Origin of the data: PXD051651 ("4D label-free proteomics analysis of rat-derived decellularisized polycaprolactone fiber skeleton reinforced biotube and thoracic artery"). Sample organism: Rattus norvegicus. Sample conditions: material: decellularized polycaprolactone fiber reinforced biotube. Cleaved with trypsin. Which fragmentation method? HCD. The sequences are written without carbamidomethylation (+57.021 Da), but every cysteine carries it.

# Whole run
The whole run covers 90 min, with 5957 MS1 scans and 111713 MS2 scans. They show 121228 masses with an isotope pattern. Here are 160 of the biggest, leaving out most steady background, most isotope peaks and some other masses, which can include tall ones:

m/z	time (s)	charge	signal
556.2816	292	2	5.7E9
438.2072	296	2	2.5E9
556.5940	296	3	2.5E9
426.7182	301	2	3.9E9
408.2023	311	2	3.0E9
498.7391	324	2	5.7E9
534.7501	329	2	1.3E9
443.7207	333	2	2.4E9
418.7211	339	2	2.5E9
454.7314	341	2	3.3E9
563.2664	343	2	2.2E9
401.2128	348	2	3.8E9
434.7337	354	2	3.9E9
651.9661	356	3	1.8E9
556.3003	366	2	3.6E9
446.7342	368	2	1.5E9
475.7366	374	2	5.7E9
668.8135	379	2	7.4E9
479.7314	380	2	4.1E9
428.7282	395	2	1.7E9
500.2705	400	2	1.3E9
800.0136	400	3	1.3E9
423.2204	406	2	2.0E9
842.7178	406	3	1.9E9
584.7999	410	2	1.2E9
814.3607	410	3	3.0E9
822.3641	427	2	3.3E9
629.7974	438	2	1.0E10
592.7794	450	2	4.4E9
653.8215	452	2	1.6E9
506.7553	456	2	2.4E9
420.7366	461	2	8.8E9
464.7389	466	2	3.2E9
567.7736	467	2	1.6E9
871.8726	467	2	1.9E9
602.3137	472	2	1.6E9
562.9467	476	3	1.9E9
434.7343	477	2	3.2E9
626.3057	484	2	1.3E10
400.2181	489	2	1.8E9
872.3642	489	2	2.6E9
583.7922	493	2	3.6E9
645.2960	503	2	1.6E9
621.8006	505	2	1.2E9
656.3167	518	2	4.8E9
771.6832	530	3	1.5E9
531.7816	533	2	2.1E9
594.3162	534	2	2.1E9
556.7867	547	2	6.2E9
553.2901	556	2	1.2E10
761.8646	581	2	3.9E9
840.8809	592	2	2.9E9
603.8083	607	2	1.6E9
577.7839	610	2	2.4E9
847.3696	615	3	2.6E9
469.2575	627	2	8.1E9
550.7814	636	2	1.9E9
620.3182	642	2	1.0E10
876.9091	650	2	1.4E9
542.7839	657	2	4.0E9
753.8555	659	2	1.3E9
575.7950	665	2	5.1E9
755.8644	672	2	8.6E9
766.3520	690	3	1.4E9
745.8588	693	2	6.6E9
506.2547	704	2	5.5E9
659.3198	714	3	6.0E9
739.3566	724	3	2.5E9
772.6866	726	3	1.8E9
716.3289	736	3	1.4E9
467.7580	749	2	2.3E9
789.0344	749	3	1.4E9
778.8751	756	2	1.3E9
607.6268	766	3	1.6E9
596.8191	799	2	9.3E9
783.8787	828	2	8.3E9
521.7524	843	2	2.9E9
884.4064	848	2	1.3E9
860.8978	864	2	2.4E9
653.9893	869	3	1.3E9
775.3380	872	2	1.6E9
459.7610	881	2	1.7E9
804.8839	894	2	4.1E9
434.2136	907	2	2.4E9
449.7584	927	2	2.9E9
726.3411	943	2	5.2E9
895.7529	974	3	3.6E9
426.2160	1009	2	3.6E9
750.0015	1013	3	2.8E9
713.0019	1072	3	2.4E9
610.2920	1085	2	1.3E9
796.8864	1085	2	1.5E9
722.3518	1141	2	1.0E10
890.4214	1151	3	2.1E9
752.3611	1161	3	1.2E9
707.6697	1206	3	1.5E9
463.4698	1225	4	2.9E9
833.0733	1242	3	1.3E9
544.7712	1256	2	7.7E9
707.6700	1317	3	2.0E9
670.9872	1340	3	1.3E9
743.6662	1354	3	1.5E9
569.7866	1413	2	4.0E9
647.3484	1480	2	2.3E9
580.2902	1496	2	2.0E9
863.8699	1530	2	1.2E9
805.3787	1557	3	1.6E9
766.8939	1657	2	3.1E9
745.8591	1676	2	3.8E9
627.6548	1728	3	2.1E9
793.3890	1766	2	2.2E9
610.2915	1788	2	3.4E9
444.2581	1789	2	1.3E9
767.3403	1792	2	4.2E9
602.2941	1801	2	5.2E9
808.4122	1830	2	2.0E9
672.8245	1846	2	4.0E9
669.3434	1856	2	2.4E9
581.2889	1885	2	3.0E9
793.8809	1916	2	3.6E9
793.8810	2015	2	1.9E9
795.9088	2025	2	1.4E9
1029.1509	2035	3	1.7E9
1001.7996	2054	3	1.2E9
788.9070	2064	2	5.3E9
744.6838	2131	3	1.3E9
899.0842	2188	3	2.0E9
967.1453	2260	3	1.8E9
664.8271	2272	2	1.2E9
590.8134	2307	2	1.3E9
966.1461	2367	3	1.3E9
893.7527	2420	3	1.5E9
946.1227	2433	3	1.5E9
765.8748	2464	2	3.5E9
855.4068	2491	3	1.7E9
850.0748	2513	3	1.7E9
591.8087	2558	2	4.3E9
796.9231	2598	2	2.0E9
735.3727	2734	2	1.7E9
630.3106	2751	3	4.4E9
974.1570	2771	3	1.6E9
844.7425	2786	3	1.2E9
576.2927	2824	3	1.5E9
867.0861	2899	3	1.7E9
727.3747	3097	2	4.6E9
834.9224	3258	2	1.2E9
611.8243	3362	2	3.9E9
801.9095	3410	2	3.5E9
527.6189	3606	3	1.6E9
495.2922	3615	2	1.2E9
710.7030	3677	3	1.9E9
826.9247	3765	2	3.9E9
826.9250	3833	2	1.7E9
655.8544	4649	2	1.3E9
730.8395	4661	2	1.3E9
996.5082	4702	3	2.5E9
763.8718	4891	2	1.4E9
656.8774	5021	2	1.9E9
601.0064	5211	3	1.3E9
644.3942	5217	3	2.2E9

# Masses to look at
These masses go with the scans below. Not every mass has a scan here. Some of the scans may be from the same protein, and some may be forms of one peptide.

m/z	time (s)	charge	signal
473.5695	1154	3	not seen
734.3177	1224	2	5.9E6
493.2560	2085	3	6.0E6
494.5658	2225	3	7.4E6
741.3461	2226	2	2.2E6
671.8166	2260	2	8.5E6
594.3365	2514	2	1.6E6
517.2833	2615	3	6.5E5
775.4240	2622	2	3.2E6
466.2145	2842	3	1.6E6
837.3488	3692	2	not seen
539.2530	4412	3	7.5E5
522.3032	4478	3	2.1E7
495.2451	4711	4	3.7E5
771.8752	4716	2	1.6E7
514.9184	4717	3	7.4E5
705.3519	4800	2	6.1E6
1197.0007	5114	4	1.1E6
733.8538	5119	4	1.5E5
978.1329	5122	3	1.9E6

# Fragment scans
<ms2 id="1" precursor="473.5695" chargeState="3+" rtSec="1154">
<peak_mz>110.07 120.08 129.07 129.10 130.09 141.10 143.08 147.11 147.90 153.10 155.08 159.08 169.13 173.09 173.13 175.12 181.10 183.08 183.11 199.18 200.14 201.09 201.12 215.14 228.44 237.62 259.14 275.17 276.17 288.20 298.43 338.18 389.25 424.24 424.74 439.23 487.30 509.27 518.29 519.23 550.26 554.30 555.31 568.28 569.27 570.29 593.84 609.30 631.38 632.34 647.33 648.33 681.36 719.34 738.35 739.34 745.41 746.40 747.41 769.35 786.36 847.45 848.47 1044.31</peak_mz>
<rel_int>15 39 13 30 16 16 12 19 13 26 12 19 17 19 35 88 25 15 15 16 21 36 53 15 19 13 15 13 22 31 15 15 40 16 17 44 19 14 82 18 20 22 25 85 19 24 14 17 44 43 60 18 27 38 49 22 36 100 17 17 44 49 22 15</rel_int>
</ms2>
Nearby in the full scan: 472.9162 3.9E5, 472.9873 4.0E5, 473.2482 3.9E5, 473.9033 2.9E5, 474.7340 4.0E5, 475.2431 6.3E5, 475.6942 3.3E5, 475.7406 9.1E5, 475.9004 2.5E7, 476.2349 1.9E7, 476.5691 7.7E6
Peptide: ISHAAEELETYR
Certainty: 99%
Other candidates: none
Protein: Melanoma inhibitory activity protein 2 (Mia2, A0A8I5ZSK4)
Ions assigned: y1+ (175.12) | y3+ (439.23) | y4+ (568.28) | y5+ (681.36) | b2+ (201.12) | b3+ (338.18) | b6+ (609.30) | b7+ (738.35) | y4-H2O+ (550.26) | b2-H2O+ (183.11) | a2+ (173.13) | immonium H (110.07)

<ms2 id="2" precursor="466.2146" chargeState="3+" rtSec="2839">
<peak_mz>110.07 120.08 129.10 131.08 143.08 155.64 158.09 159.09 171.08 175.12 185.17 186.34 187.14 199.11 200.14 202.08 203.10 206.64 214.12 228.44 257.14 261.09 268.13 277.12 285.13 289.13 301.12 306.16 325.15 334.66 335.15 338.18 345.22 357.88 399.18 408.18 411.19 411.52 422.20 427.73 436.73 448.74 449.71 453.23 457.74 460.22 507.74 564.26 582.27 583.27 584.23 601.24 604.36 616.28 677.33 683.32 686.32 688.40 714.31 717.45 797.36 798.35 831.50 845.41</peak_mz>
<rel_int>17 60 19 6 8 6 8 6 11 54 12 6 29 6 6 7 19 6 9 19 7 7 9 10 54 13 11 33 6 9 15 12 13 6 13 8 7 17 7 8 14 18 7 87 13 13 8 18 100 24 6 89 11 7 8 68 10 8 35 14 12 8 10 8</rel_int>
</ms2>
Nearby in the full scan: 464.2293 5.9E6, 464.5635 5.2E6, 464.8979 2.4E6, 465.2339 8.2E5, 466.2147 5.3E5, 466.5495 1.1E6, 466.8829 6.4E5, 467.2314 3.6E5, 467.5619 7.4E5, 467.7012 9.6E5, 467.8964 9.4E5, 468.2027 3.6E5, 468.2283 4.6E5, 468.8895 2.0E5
Peptide: FHNSDLTEFMR
Certainty: 99%
Other candidates: none
Protein: Tripeptidyl-peptidase 1 (Tpp1, Q9EQV6)
Ions assigned: y1+ (175.12) | y2+ (306.16) | y3+ (453.23) | y4+ (582.27) | y5+ (683.32) | b2+ (285.13) | b3+ (399.18) | b5+ (601.24) | b5++ (301.12) | b6+ (714.31) | b7++ (408.18) | y1-NH3+ (158.09) | y2-NH3+ (289.13) | y4-H2O+ (564.26) | y10-H2O++ (616.28) | b7-H2O+ (797.36) | b7-NH3+ (798.35) | a2+ (257.14) | a6+ (686.32) | internal-NS (202.08) | internal-EF (277.12) | immonium H (110.07) | immonium F (120.08)

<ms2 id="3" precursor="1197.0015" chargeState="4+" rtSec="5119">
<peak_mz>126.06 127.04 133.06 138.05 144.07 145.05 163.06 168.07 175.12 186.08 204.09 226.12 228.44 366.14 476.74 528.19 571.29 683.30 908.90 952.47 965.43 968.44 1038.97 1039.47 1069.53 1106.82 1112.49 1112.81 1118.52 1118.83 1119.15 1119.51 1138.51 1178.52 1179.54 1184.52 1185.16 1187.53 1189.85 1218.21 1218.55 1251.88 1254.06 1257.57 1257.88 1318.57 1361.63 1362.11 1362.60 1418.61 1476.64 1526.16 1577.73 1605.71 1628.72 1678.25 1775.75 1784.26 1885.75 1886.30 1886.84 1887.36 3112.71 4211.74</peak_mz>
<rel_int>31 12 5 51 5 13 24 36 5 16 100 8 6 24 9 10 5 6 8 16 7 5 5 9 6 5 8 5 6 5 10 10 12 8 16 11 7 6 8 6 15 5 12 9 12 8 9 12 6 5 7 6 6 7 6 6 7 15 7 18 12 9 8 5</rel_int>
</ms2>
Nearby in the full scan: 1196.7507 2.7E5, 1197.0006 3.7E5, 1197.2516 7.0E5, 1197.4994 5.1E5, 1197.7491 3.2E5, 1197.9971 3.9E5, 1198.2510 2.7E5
Peptide: DVGSGTTN(+1216.42)NSQACAQFLEQYFHNSDLTEFMR picked at isotope +1
Certainty: 90%
Other candidates: none
Protein: Tripeptidyl-peptidase 1 (Tpp1, Q9EQV6)
Ions assigned: y1+ (175.12) | y9+ (1112.49) | y14++ (908.90) | y15++ (965.43) | y16++ (1038.97) | y18++ (1138.51) | y19++ (1218.55) | y20++ (1254.06) | y22++ (1361.63) | y23++ (1418.61) | y25++ (1526.16) | HexNAc fragment oxonium (138.05) | HexNAc fragment oxonium (144.07) | HexNAc-2H2O oxonium (168.07) | HexNAc-H2O oxonium (186.08) | HexNAc oxonium (204.09) | HexHexNAc oxonium (366.14) | Hex2HexNAc oxonium (528.19) | Y0+++ (1189.85) | Y1+++ (1257.57) | Y0++ (1784.26) | y16++ M+1 (1039.47)

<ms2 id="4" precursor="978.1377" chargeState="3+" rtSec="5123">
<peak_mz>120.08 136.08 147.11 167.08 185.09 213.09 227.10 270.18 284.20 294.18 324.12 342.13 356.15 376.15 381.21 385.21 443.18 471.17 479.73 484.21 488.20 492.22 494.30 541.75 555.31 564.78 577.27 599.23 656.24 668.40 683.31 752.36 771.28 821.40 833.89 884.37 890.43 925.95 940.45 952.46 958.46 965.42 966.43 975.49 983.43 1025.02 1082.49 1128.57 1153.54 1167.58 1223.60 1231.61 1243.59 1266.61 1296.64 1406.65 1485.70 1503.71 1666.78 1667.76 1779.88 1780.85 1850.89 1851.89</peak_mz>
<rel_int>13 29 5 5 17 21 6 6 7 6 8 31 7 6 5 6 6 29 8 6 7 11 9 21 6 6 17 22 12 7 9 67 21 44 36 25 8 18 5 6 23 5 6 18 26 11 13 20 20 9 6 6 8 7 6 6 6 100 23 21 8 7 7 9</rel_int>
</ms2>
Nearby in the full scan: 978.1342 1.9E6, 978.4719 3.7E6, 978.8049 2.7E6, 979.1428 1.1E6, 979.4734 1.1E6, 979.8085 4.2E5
Peptide: DPEEQGDIVVALYPYDGIHPDDLSFK
Certainty: 85%
Other candidates: PDEEQGDIVVALYPYDGIHPDDLSFK (confidence 10%)
Protein: Tyrosine-protein kinase Lyn (Lyn, Q07014)
Ions assigned under the best match: y1+ (147.11) | y2+ (294.18) | y3+ (381.21) | y4+ (494.30) | y7+ (821.40) | y8+ (958.46) | y8++ (479.73) | y10+ (1128.57) | y10++ (564.78) | y11+ (1243.59) | y12+ (1406.65) | y13+ (1503.71) | y13++ (752.36) | y14+ (1666.78) | y14++ (833.89) | y15+ (1779.88) | y15++ (890.43) | y16+ (1850.89) | y16++ (925.95) | y17++ (975.49) | y18++ (1025.02) | y21++ (1167.58) | y22++ (1231.61) | b2+ (213.09) | b3+ (342.13) | b4+ (471.17) | b5+ (599.23) | b6+ (656.24) | b7+ (771.28) | b8+ (884.37) | b9+ (983.43) | b10+ (1082.49) | b11+ (1153.54) | b12+ (1266.61) | y8-H2O+ (940.45) | y13-H2O+ (1485.70) | b3-H2O+ (324.12) | b9-H2O+ (965.42) | a2+ (185.09) | internal-PE (227.10) | internal-VVA (270.18) | internal-VAL (284.20) | internal-PEE (356.15) | internal-PYD (376.15) | internal-GDIV (385.21) | internal-PEEQ (484.21) | immonium F (120.08) | immonium Y (136.08) | b9-H2O+ M+1 (966.43) | y16+ M+1 (1851.89)

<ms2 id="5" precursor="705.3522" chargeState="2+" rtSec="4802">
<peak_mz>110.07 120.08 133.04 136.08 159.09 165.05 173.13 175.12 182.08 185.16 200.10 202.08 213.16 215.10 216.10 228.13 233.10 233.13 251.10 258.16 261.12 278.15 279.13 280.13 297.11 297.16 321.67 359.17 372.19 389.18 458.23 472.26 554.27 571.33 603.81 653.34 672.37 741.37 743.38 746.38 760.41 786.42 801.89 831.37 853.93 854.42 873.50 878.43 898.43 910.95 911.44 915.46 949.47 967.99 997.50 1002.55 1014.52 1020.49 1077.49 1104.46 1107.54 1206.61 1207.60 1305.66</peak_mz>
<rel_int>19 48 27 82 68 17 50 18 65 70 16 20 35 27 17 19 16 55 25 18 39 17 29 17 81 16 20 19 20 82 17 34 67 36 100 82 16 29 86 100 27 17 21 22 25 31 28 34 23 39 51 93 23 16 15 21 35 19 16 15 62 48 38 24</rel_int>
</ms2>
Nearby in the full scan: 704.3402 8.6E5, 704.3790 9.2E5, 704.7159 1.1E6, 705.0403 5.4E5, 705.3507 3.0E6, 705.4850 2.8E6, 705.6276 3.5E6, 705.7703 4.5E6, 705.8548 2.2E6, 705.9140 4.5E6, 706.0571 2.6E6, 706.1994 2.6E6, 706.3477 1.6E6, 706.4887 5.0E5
Peptide: NPFLVTNEVVDY
Certainty: 99%
Other candidates: none
Protein: Tripeptidyl-peptidase 1 (Tpp1, Q9EQV6)
Ions assigned: y1+ (182.08) | y2+ (297.11) | b3+ (359.17) | b4+ (472.26) | b5+ (571.33) | b6+ (672.37) | b7+ (786.42) | b8+ (915.46) | b9+ (1014.52) | b8-NH3+ (898.43) | b9-NH3+ (997.50) | immonium F (120.08) | immonium Y (136.08)

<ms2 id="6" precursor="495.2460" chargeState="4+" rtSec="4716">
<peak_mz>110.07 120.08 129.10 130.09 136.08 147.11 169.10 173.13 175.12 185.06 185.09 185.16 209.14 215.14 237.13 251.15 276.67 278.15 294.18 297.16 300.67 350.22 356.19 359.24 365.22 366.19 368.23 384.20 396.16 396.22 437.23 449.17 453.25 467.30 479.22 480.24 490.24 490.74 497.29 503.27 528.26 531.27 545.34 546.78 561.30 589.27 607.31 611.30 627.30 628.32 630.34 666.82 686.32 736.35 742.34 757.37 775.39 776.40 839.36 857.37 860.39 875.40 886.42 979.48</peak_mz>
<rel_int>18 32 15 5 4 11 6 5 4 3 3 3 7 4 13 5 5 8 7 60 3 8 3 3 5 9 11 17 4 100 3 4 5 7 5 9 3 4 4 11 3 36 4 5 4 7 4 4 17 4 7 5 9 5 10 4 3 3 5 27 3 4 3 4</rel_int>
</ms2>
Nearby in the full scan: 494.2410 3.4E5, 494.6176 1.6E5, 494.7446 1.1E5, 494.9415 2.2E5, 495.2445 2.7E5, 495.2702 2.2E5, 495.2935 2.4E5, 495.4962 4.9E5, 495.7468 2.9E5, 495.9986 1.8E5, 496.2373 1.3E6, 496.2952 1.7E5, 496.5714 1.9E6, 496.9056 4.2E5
Peptide: VIHFMEEIDKEISEMK
Certainty: 99%
Other candidates: none
Protein: Actin related protein 2/3 complex, subunit 4 (Arpc4, A0ABZ3NNN1)
Ions assigned: y1+ (147.11) | y2+ (278.15) | y5+ (607.31) | y6+ (736.35) | y8+ (979.48) | y8++ (490.24) | y9++ (546.78) | y10++ (611.30) | y14+++ (589.27) | b3+ (350.22) | b4+ (497.29) | b5+ (628.32) | b6+ (757.37) | b7+ (886.42) | b11++ (686.32) | y1-H2O+ (129.10) | y1-NH3+ (130.09) | y11-H2O++ (666.82) | a2+ (185.16) | p-H2O++++ (490.74) | immonium H (110.07) | immonium F (120.08)

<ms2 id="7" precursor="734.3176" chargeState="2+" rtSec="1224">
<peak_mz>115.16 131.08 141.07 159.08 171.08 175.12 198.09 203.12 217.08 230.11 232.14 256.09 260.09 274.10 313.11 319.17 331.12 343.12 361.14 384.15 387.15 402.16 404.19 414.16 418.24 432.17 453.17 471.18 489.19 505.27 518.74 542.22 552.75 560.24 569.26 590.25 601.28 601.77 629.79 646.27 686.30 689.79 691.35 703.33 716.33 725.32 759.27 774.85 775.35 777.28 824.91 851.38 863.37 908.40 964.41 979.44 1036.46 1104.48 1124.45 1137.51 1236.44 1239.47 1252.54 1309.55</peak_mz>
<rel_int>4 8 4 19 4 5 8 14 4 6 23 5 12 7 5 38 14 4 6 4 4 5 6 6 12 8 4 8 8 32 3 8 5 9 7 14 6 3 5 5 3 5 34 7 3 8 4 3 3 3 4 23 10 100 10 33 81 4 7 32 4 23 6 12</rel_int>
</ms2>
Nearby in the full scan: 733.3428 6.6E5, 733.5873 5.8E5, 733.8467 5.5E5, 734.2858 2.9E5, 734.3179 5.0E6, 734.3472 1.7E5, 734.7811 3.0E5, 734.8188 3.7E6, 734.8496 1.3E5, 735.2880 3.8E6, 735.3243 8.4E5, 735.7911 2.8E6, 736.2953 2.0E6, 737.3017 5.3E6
Peptide: ASGDTGAGCWSVSGR
Certainty: 99%
Other candidates: none
Protein: Tripeptidyl-peptidase 1 (Tpp1, Q9EQV6)
Ions assigned: y1+ (175.12) | y2+ (232.14) | y3+ (319.17) | y4+ (418.24) | y5+ (505.27) | y6+ (691.35) | y7+ (851.38) | y8+ (908.40) | y9+ (979.44) | y10+ (1036.46) | y10++ (518.74) | y11+ (1137.51) | y11++ (569.26) | y12+ (1252.54) | y13+ (1309.55) | b2+ (159.08) | b4+ (331.12) | b5+ (432.17) | b6+ (489.19) | b9+ (777.28) | y13-H2O++ (646.27) | y14-H2O++ (689.79) | b2-H2O+ (141.07) | b3-H2O+ (198.09) | b4-H2O+ (313.11) | b5-H2O+ (414.16) | b6-H2O+ (471.18) | b7-H2O+ (542.22) | b9-H2O+ (759.27) | a2+ (131.08) | p-H2O++ (725.32) | internal-DT (217.08) | internal-TGA (230.11) | internal-GDT-H2O (256.09) | internal-SGD (260.09) | internal-GDT (274.10) | internal-SGDT (361.14)

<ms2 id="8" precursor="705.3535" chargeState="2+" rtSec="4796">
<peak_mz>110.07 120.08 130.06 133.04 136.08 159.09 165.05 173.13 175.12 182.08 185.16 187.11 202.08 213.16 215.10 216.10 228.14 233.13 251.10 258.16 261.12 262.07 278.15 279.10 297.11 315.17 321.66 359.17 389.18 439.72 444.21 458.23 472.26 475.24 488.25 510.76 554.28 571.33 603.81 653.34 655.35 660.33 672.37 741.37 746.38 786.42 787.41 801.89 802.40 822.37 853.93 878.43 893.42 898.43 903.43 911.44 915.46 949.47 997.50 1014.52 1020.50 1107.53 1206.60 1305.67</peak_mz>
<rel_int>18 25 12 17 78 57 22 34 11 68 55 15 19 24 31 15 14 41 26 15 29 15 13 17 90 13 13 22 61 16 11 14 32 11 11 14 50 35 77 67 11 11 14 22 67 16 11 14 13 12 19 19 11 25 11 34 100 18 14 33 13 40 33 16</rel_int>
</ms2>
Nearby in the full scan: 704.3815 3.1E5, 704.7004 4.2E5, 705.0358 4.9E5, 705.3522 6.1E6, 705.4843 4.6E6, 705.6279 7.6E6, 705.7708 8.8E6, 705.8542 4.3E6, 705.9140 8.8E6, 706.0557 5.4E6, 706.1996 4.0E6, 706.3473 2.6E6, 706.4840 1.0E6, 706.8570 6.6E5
The same precursor as scan 5 and at about the same time. Recurring here: that scan's b4+, b5+, b6+, b7+, b8+, b9+, y1+ and y2+.
Peptide: NPFLVTNEVVDY
Certainty: 99%
Other candidates: none
Protein: Tripeptidyl-peptidase 1 (Tpp1, Q9EQV6)
Ions assigned: y1+ (182.08) | y2+ (297.11) | b3+ (359.17) | b4+ (472.26) | b5+ (571.33) | b6+ (672.37) | b7+ (786.42) | b8+ (915.46) | b9+ (1014.52) | y2-H2O+ (279.10) | b6-NH3+ (655.35) | b8-NH3+ (898.43) | b9-NH3+ (997.50) | internal-VTN (315.17) | immonium F (120.08) | immonium Y (136.08)

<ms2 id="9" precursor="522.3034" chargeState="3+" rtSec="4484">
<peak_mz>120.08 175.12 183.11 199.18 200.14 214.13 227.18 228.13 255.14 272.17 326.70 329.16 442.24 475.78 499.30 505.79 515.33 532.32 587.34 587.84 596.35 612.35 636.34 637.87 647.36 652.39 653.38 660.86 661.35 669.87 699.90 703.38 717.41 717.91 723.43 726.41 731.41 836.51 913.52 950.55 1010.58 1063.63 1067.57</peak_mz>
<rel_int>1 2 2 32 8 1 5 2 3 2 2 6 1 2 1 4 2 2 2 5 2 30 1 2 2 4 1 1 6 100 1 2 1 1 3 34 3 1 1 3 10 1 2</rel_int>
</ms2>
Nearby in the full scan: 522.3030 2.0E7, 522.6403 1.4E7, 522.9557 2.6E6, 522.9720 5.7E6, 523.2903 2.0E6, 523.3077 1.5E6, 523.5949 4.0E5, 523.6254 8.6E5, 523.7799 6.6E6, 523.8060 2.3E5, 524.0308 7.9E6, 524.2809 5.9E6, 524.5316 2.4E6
Peptide: LLN(+0.98)GRPPLGFLNPR
Certainty: 99%
Other candidates: none
Protein: Tripeptidyl-peptidase 1 (Tpp1, Q9EQV6)
Ions assigned: y1+ (175.12) | y2+ (272.17) | y4+ (499.30) | y6+ (703.38) | y8+ (913.52) | y9+ (1010.58) | y9++ (505.79) | y11++ (612.35) | y12++ (669.87) | y13++ (726.41) | b2+ (227.18) | b12++ (647.36) | y2-NH3+ (255.14) | y12-NH3++ (661.35) | a2+ (199.18) | internal-LN-CO (200.14) | internal-GR (214.13) | internal-LN (228.13) | internal-N(+0.98)GR (329.16) | internal-LN(+0.98)GR (442.24) | immonium F (120.08)

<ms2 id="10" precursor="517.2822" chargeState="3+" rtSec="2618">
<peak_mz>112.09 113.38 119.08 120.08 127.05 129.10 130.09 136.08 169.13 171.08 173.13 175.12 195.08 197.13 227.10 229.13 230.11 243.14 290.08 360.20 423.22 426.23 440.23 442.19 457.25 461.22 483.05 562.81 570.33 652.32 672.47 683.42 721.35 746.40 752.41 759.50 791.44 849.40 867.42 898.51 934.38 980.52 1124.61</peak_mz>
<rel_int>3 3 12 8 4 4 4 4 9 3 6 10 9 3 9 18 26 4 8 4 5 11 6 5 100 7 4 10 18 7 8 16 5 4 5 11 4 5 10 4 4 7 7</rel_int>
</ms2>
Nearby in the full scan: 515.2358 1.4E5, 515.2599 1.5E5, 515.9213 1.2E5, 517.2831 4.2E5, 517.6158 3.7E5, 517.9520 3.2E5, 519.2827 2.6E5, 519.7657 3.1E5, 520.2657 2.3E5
Peptide: TQPVPESQLLPGQR
Certainty: 99%
Other candidates: none
Protein: a variant or close relative of Tyrosine-protein kinase Lyn (Lyn, Q07014)
Ions assigned: y1+ (175.12) | y3+ (360.20) | y4+ (457.25) | y4++ (229.13) | y5+ (570.33) | y6+ (683.42) | y8+ (898.51) | y10+ (1124.61) | y10++ (562.81) | b2+ (230.11) | b4+ (426.23) | b6+ (652.32) | b8+ (867.42) | y4-NH3+ (440.23) | b7-H2O+ (721.35) | b8-H2O+ (849.40) | internal-PV-CO (169.13) | internal-PV (197.13) | internal-PE (227.10) | immonium R-NH3 (112.09)

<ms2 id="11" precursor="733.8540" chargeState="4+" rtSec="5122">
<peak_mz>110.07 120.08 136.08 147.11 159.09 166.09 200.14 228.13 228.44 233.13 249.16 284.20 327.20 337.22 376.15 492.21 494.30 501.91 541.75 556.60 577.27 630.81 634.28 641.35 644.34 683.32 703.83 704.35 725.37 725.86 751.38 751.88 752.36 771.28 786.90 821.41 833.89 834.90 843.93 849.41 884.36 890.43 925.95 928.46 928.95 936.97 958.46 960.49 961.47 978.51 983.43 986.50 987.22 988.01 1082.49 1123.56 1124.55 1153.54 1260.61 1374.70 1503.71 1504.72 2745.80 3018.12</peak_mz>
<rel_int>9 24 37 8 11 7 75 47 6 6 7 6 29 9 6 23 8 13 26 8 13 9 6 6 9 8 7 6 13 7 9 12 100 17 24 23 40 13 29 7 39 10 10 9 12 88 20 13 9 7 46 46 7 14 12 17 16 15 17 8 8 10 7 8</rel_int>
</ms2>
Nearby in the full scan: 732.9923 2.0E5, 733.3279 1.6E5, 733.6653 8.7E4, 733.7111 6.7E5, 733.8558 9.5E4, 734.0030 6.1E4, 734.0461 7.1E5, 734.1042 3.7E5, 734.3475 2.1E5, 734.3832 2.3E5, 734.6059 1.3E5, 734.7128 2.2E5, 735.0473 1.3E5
Same neutral mass as scan 4, in a different charge state and at about the same time. The peaks in common include that scan's y4+, y7+, y8+, y13+, y13++, y14++, y15++ and y16++.
Peptide: DPEEQGDIVVALYPYDGIHPDDLSFK
Certainty: 90%
Other candidates: none
Protein: Tyrosine-protein kinase Lyn (Lyn, Q07014)
Ions assigned: y1+ (147.11) | y4+ (494.30) | y7+ (821.41) | y8+ (958.46) | y12++ (703.83) | y13+ (1503.71) | y13++ (752.36) | y13+++ (501.91) | y14++ (833.89) | y15++ (890.43) | y16++ (925.95) | b7+ (771.28) | b8+ (884.36) | b9+ (983.43) | b10+ (1082.49) | b11+ (1153.54) | internal-VAL (284.20) | internal-PYD (376.15) | immonium H (110.07) | immonium F (120.08) | immonium Y (136.08) | y13+ M+1 (1504.72)

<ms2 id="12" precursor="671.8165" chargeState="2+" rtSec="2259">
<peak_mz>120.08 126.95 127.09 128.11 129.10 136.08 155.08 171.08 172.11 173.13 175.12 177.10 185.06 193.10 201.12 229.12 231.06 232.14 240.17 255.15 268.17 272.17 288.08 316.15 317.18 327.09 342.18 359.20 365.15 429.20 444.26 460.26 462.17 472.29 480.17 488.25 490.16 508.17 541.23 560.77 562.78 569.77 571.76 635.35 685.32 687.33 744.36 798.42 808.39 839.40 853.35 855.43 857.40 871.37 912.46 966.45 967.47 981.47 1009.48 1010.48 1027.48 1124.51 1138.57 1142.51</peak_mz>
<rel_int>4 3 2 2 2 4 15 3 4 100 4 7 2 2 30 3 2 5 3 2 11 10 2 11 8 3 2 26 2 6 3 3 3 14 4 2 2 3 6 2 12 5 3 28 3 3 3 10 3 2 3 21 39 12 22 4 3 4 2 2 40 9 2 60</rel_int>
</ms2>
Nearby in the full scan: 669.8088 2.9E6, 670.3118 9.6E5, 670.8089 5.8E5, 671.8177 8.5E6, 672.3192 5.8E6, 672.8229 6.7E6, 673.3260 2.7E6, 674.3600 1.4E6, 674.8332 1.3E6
Peptide: SLDN(+0.98)GGYYISPR
Certainty: 99%
Other candidates: none
Protein: Tyrosine-protein kinase Lyn (Lyn, Q07014)
Ions assigned: y1+ (175.12) | y2+ (272.17) | y3+ (359.20) | y4+ (472.29) | y5+ (635.35) | y6+ (798.42) | y7+ (855.43) | y8+ (912.46) | y9+ (1027.48) | y10+ (1142.51) | y10++ (571.76) | b2+ (201.12) | b3+ (316.15) | y2-NH3+ (255.15) | y3-NH3+ (342.18) | y9-H2O+ (1009.48) | a2+ (173.13) | internal-LD (229.12) | internal-DN(+0.98) (231.06) | internal-DN(+0.98)G (288.08) | immonium Y (136.08) | y9-H2O+ M+1 (1010.48)

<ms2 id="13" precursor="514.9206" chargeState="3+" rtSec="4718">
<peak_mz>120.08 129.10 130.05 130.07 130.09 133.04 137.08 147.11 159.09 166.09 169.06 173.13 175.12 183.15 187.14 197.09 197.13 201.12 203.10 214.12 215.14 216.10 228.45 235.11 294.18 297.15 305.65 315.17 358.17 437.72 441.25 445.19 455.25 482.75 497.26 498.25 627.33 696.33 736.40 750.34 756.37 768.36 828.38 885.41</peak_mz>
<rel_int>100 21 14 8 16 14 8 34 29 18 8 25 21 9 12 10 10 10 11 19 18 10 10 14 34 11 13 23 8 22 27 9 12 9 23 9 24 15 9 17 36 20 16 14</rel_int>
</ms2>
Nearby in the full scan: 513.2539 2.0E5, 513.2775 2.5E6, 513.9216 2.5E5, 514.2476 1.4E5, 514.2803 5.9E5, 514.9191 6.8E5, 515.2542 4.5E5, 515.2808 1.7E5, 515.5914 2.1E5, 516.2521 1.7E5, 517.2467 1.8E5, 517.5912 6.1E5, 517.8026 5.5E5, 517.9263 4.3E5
Peptide: VNTLETEEWFFK
Certainty: 99%
Other candidates: none
Protein: Tyrosine-protein kinase Lyn (Lyn, Q07014)
Ions assigned: y1+ (147.11) | y2+ (294.18) | y3+ (441.25) | y4+ (627.33) | y5+ (756.37) | y6+ (885.41) | b2+ (214.12) | b3+ (315.17) | y1-H2O+ (129.10) | y1-NH3+ (130.09) | y4-NH3++ (305.65) | b2-NH3+ (197.09) | b3-H2O+ (297.15) | internal-TL-CO (187.14) | internal-TL-H2O (197.13) | internal-TL (215.14) | internal-NT (216.10) | immonium F (120.08) | immonium W (159.09)

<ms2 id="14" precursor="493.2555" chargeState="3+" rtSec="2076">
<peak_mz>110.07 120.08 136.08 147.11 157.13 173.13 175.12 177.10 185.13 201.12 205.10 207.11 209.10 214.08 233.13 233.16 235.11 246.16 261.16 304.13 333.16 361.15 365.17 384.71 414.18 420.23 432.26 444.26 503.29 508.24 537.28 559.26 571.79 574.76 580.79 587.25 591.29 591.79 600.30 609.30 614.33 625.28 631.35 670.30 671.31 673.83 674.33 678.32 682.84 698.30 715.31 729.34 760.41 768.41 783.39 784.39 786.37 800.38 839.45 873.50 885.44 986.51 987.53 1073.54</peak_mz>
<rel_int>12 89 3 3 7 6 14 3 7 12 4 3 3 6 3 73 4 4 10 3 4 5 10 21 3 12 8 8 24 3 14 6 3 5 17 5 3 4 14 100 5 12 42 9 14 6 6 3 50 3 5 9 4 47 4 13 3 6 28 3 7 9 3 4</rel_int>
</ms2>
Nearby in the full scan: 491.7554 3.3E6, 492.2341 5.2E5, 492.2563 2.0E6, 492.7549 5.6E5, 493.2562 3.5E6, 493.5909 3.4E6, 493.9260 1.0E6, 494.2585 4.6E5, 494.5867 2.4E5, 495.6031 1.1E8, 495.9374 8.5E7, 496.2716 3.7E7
Peptide: LFGSSFAHQASVAR
Certainty: 99%
Other candidates: none
Protein: Tripeptidyl-peptidase 1 (Tpp1, Q9EQV6)
Ions assigned: y1+ (175.12) | y2+ (246.16) | y4+ (432.26) | y5+ (503.29) | y6+ (631.35) | y7+ (768.41) | y7++ (384.71) | y8+ (839.45) | y8++ (420.23) | y9+ (986.51) | y10++ (537.28) | y11++ (580.79) | y12++ (609.30) | y13++ (682.84) | b2+ (261.16) | y6-NH3+ (614.33) | y11-H2O++ (571.79) | y12-H2O++ (600.30) | y13-H2O++ (673.83) | y13-NH3++ (674.33) | a2+ (233.16) | internal-FG-CO (177.10) | internal-FG (205.10) | internal-SF-CO (207.11) | internal-AH (209.10) | internal-SF (235.11) | immonium H (110.07) | immonium F (120.08)

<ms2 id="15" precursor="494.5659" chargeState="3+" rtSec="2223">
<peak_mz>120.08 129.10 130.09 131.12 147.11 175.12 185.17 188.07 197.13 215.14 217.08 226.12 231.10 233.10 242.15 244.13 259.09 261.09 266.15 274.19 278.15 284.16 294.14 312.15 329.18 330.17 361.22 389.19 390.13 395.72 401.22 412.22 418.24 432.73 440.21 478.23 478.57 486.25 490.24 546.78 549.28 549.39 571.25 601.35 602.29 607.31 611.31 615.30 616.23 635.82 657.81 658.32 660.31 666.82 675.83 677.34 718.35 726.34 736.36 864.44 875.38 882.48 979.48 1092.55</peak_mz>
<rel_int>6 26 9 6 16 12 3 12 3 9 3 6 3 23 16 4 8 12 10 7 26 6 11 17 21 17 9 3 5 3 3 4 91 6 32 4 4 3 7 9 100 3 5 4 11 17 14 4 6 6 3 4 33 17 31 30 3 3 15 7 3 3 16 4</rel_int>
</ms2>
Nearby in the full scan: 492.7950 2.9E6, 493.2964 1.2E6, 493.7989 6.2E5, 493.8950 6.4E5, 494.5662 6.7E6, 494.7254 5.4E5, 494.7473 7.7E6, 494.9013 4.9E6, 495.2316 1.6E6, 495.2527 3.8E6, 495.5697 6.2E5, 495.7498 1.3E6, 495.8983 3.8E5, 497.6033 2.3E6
Relative to scan 6, the neutral mass is about 496.28 Da lighter. The peaks in common include that scan's y1+, y2+, y5+, y6+, y8+, y8++, y9++ and y10++. Shifted by that mass: that scan's b6+ to 261.09 (b2+ here), b7+ to 390.13 (b3+ here).
Peptide: MEEIDKEISEMK
Certainty: 99%
Other candidates: none
Protein: Actin related protein 2/3 complex, subunit 4 (Arpc4, A0ABZ3NNN1)
Ions assigned: y1+ (147.11) | y2+ (278.15) | y5+ (607.31) | y6+ (736.36) | y7+ (864.44) | y7++ (432.73) | y8+ (979.48) | y8++ (490.24) | y9+ (1092.55) | y9++ (546.78) | y10++ (611.31) | y11++ (675.83) | b2+ (261.09) | b3+ (390.13) | b7+ (875.38) | y1-H2O+ (129.10) | y1-NH3+ (130.09) | y3-H2O+ (389.19) | y6-H2O+ (718.35) | y11-H2O++ (666.82) | a2+ (233.10) | internal-EIS-H2O (312.15) | internal-EIS (330.17) | internal-EIDK (486.25)

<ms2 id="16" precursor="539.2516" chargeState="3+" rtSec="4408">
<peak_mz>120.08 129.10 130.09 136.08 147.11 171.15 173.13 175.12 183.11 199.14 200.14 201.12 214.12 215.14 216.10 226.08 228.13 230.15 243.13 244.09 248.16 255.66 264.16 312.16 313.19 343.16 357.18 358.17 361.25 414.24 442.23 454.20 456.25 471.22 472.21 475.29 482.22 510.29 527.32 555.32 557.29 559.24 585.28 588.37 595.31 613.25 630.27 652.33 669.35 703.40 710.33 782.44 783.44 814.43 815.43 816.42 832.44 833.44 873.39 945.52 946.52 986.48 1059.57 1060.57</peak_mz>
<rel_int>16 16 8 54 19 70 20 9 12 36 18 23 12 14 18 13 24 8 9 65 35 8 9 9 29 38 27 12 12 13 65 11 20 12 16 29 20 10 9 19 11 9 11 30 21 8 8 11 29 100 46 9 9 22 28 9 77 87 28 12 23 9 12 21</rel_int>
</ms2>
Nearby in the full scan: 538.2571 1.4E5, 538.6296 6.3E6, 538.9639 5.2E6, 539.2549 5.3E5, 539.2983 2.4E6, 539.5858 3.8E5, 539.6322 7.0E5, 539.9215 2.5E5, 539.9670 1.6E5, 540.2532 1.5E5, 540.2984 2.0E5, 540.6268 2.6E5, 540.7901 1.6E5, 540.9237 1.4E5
Peptide: SIDNEALYDICFR
Certainty: 99%
Other candidates: none
Protein: Tubulin beta-2A chain (Tubb2a, P85108)
Ions assigned: y1+ (175.12) | y3+ (482.22) | y4+ (595.31) | y5+ (710.33) | y6+ (873.39) | y7+ (986.48) | b2+ (201.12) | b5+ (559.24) | b6+ (630.27) | b2-H2O+ (183.11) | b6-NH3+ (613.25) | a2+ (173.13) | immonium F (120.08) | immonium Y (136.08)

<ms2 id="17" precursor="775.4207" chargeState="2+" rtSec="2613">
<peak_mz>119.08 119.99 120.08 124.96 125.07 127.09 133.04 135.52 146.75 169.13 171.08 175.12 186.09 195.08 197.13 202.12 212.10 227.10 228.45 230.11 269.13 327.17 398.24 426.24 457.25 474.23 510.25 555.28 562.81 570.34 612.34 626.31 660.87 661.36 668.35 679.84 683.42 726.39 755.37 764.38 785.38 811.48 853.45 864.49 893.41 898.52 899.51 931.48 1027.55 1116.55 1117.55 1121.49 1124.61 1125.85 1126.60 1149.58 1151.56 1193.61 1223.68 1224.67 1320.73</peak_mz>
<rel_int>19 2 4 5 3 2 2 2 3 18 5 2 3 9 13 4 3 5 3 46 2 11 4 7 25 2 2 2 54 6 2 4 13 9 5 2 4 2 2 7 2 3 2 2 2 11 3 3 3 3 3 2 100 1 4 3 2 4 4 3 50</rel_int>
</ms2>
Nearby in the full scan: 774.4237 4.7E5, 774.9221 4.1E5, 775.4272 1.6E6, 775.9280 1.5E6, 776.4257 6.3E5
The same neutral mass as scan 10, at another charge and at about the same time. Recurring here: that scan's b4+, y1+, y4+, y5+, y6+, y8+, y10+ and y10++.
Peptide: TQPVPESQLLPGQR
Certainty: 99%
Other candidates: none
Protein: a variant or close relative of Tyrosine-protein kinase Lyn (Lyn, Q07014)
Ions assigned: y1+ (175.12) | y4+ (457.25) | y5+ (570.34) | y6+ (683.42) | y7+ (811.48) | y8+ (898.52) | y9+ (1027.55) | y10+ (1124.61) | y10++ (562.81) | y11+ (1223.68) | y11++ (612.34) | y12+ (1320.73) | y12++ (660.87) | b2+ (230.11) | b3+ (327.17) | b4+ (426.24) | b2-H2O+ (212.10) | a2+ (202.12) | a4+ (398.24) | internal-PV-CO (169.13) | internal-GQ (186.09) | internal-PV (197.13) | internal-PE (227.10) | internal-PESQL (555.28)

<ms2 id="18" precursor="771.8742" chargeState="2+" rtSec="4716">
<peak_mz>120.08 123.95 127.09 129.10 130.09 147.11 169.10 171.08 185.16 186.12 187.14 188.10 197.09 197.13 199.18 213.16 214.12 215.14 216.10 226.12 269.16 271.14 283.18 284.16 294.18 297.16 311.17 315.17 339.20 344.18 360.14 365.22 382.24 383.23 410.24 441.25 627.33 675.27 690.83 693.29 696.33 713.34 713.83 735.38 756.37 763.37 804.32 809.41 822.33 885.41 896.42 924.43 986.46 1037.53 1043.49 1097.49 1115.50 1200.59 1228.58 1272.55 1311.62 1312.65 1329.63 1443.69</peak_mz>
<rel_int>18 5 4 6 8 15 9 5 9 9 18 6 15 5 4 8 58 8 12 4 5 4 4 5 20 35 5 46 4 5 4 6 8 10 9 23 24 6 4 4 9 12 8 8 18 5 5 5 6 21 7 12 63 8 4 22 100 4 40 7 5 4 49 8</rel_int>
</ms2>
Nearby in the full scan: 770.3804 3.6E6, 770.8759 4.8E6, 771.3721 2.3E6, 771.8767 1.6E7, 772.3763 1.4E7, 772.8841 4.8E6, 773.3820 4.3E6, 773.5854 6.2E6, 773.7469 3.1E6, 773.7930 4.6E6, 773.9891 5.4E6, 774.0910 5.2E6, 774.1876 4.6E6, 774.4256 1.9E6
The same neutral mass as scan 13, in a different charge state and at about the same time. The peaks in common include that scan's b2+, b3+, y1+, y2+, y3+, y4+, y5+ and y6+.
Peptide: VNTLETEEWFFK
Certainty: 99%
Other candidates: none
Protein: Tyrosine-protein kinase Lyn (Lyn, Q07014)
Ions assigned: y1+ (147.11) | y2+ (294.18) | y3+ (441.25) | y4+ (627.33) | y5+ (756.37) | y6+ (885.41) | y7+ (986.46) | y8+ (1115.50) | y9+ (1228.58) | y10+ (1329.63) | y11+ (1443.69) | b2+ (214.12) | b3+ (315.17) | y1-H2O+ (129.10) | y1-NH3+ (130.09) | y8-H2O+ (1097.49) | y10-H2O+ (1311.62) | y11-H2O++ (713.34) | y11-NH3++ (713.83) | b2-NH3+ (197.09) | b3-H2O+ (297.16) | b4-H2O+ (410.24) | a2+ (186.12) | p-NH3++ (763.37) | internal-NT-CO (188.10) | internal-NT (216.10) | internal-TLE (344.18) | internal-ETE (360.14) | immonium F (120.08)

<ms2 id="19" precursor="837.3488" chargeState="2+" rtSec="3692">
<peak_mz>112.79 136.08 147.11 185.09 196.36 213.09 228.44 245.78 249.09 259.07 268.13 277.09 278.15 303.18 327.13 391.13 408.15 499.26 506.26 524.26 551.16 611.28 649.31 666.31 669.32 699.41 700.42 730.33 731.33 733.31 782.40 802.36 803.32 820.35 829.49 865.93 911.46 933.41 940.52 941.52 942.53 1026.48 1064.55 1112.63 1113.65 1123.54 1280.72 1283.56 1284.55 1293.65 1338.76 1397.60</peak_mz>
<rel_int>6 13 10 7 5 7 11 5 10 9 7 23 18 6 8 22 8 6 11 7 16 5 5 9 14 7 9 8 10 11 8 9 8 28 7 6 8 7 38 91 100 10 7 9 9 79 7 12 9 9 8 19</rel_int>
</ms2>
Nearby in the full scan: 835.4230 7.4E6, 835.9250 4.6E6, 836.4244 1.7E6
Peptide: M(+15.99)ENCPDELYDIMK
Certainty: 99%
Other candidates: none
Protein: Tyrosine-protein kinase Lyn (Lyn, Q07014)
Ions assigned: y1+ (147.11) | y2+ (278.15) | y4+ (506.26) | y5+ (669.32) | y6+ (782.40) | y7+ (911.46) | y8+ (1026.48) | y9+ (1123.54) | y10+ (1283.56) | y11+ (1397.60) | b2+ (277.09) | b3+ (391.13) | b4+ (551.16) | b2-H2O+ (259.07) | b3-CH4SO+ (327.13) | a2+ (249.09) | immonium Y (136.08)

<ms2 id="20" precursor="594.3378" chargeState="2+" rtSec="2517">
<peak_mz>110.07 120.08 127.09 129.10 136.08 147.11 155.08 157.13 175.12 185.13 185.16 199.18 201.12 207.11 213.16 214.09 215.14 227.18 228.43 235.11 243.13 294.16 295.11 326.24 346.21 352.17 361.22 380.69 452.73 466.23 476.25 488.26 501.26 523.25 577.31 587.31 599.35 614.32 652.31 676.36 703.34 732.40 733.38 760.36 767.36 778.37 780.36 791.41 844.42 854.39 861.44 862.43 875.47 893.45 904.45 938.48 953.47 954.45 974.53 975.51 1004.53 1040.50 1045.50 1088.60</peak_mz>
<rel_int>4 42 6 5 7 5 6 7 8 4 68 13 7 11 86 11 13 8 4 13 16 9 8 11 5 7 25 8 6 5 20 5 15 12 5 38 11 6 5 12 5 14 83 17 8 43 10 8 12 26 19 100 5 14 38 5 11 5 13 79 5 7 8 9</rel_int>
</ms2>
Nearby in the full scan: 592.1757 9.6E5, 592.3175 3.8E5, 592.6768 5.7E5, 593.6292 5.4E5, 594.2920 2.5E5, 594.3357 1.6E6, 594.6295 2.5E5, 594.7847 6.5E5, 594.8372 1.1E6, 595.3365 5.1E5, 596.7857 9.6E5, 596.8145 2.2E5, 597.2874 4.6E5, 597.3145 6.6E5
Peptide: VLIEGSIN(+0.98)SVR
Certainty: 99%
Other candidates: none
Protein: Actin related protein 2/3 complex, subunit 4 (Arpc4, A0ABZ3NNN1)
Ions assigned: y1+ (175.12) | y3+ (361.22) | y4+ (476.25) | y6+ (676.36) | y7+ (733.38) | y8+ (862.43) | y9+ (975.51) | y9++ (488.26) | y10+ (1088.60) | b2+ (213.16) | b3+ (326.24) | b6+ (599.35) | y8-H2O+ (844.42) | a2+ (185.16) | internal-LI-CO (199.18) | internal-SI (201.12) | internal-IE-CO (215.14) | internal-LI (227.18) | internal-IE (243.13)

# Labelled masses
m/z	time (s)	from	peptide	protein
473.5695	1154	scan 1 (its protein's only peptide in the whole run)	ISHAAEELETYR	Mia2 (rests on one peptide)
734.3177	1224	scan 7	ASGDTGAGCWSVSGR	Tpp1
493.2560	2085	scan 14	LFGSSFAHQASVAR	Tpp1
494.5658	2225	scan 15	MEEIDKEISEMK	Arpc4
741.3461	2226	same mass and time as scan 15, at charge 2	MEEIDKEISEMK	Arpc4
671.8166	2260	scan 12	SLDN(+0.98)GGYYISPR	Lyn
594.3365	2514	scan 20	VLIEGSIN(+0.98)SVR	Arpc4
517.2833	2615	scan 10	TQPVPESQLLPGQR	a variant or close relative of Lyn
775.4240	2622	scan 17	TQPVPESQLLPGQR	a variant or close relative of Lyn
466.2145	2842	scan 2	FHNSDLTEFMR	Tpp1
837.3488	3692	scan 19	M(+15.99)ENCPDELYDIMK	Lyn
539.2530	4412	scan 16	SIDNEALYDICFR	Tubb2a
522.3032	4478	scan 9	LLN(+0.98)GRPPLGFLNPR	Tpp1
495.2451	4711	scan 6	VIHFMEEIDKEISEMK	Arpc4
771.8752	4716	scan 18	VNTLETEEWFFK	Lyn
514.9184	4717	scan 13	VNTLETEEWFFK	Lyn
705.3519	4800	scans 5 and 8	NPFLVTNEVVDY	Tpp1
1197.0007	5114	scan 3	DVGSGTTN(+1216.42)NSQACAQFLEQYFHNSDLTEFMR picked at isotope +1	Tpp1
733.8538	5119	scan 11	DPEEQGDIVVALYPYDGIHPDDLSFK	Lyn
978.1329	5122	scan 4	DPEEQGDIVVALYPYDGIHPDDLSFK	Lyn

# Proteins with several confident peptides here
- Scans 2, 3, 5, 7, 8, 9 and 14: 6 peptides of Tripeptidyl-peptidase 1 (Tpp1, Q9EQV6). These scans cover residues 215-259, 357-371, 395-406 and 493-506 of its 563 residues.
- Scans 4, 10, 11, 12, 13, 17, 18 and 19: 5 peptides of Tyrosine-protein kinase Lyn (Lyn, Q07014) or of its close relatives.
- Scans 6, 15 and 20: 3 peptides of Actin related protein 2/3 complex, subunit 4 (Arpc4, A0ABZ3NNN1). These scans cover residues 61-71 and 180-195 of its 213 residues.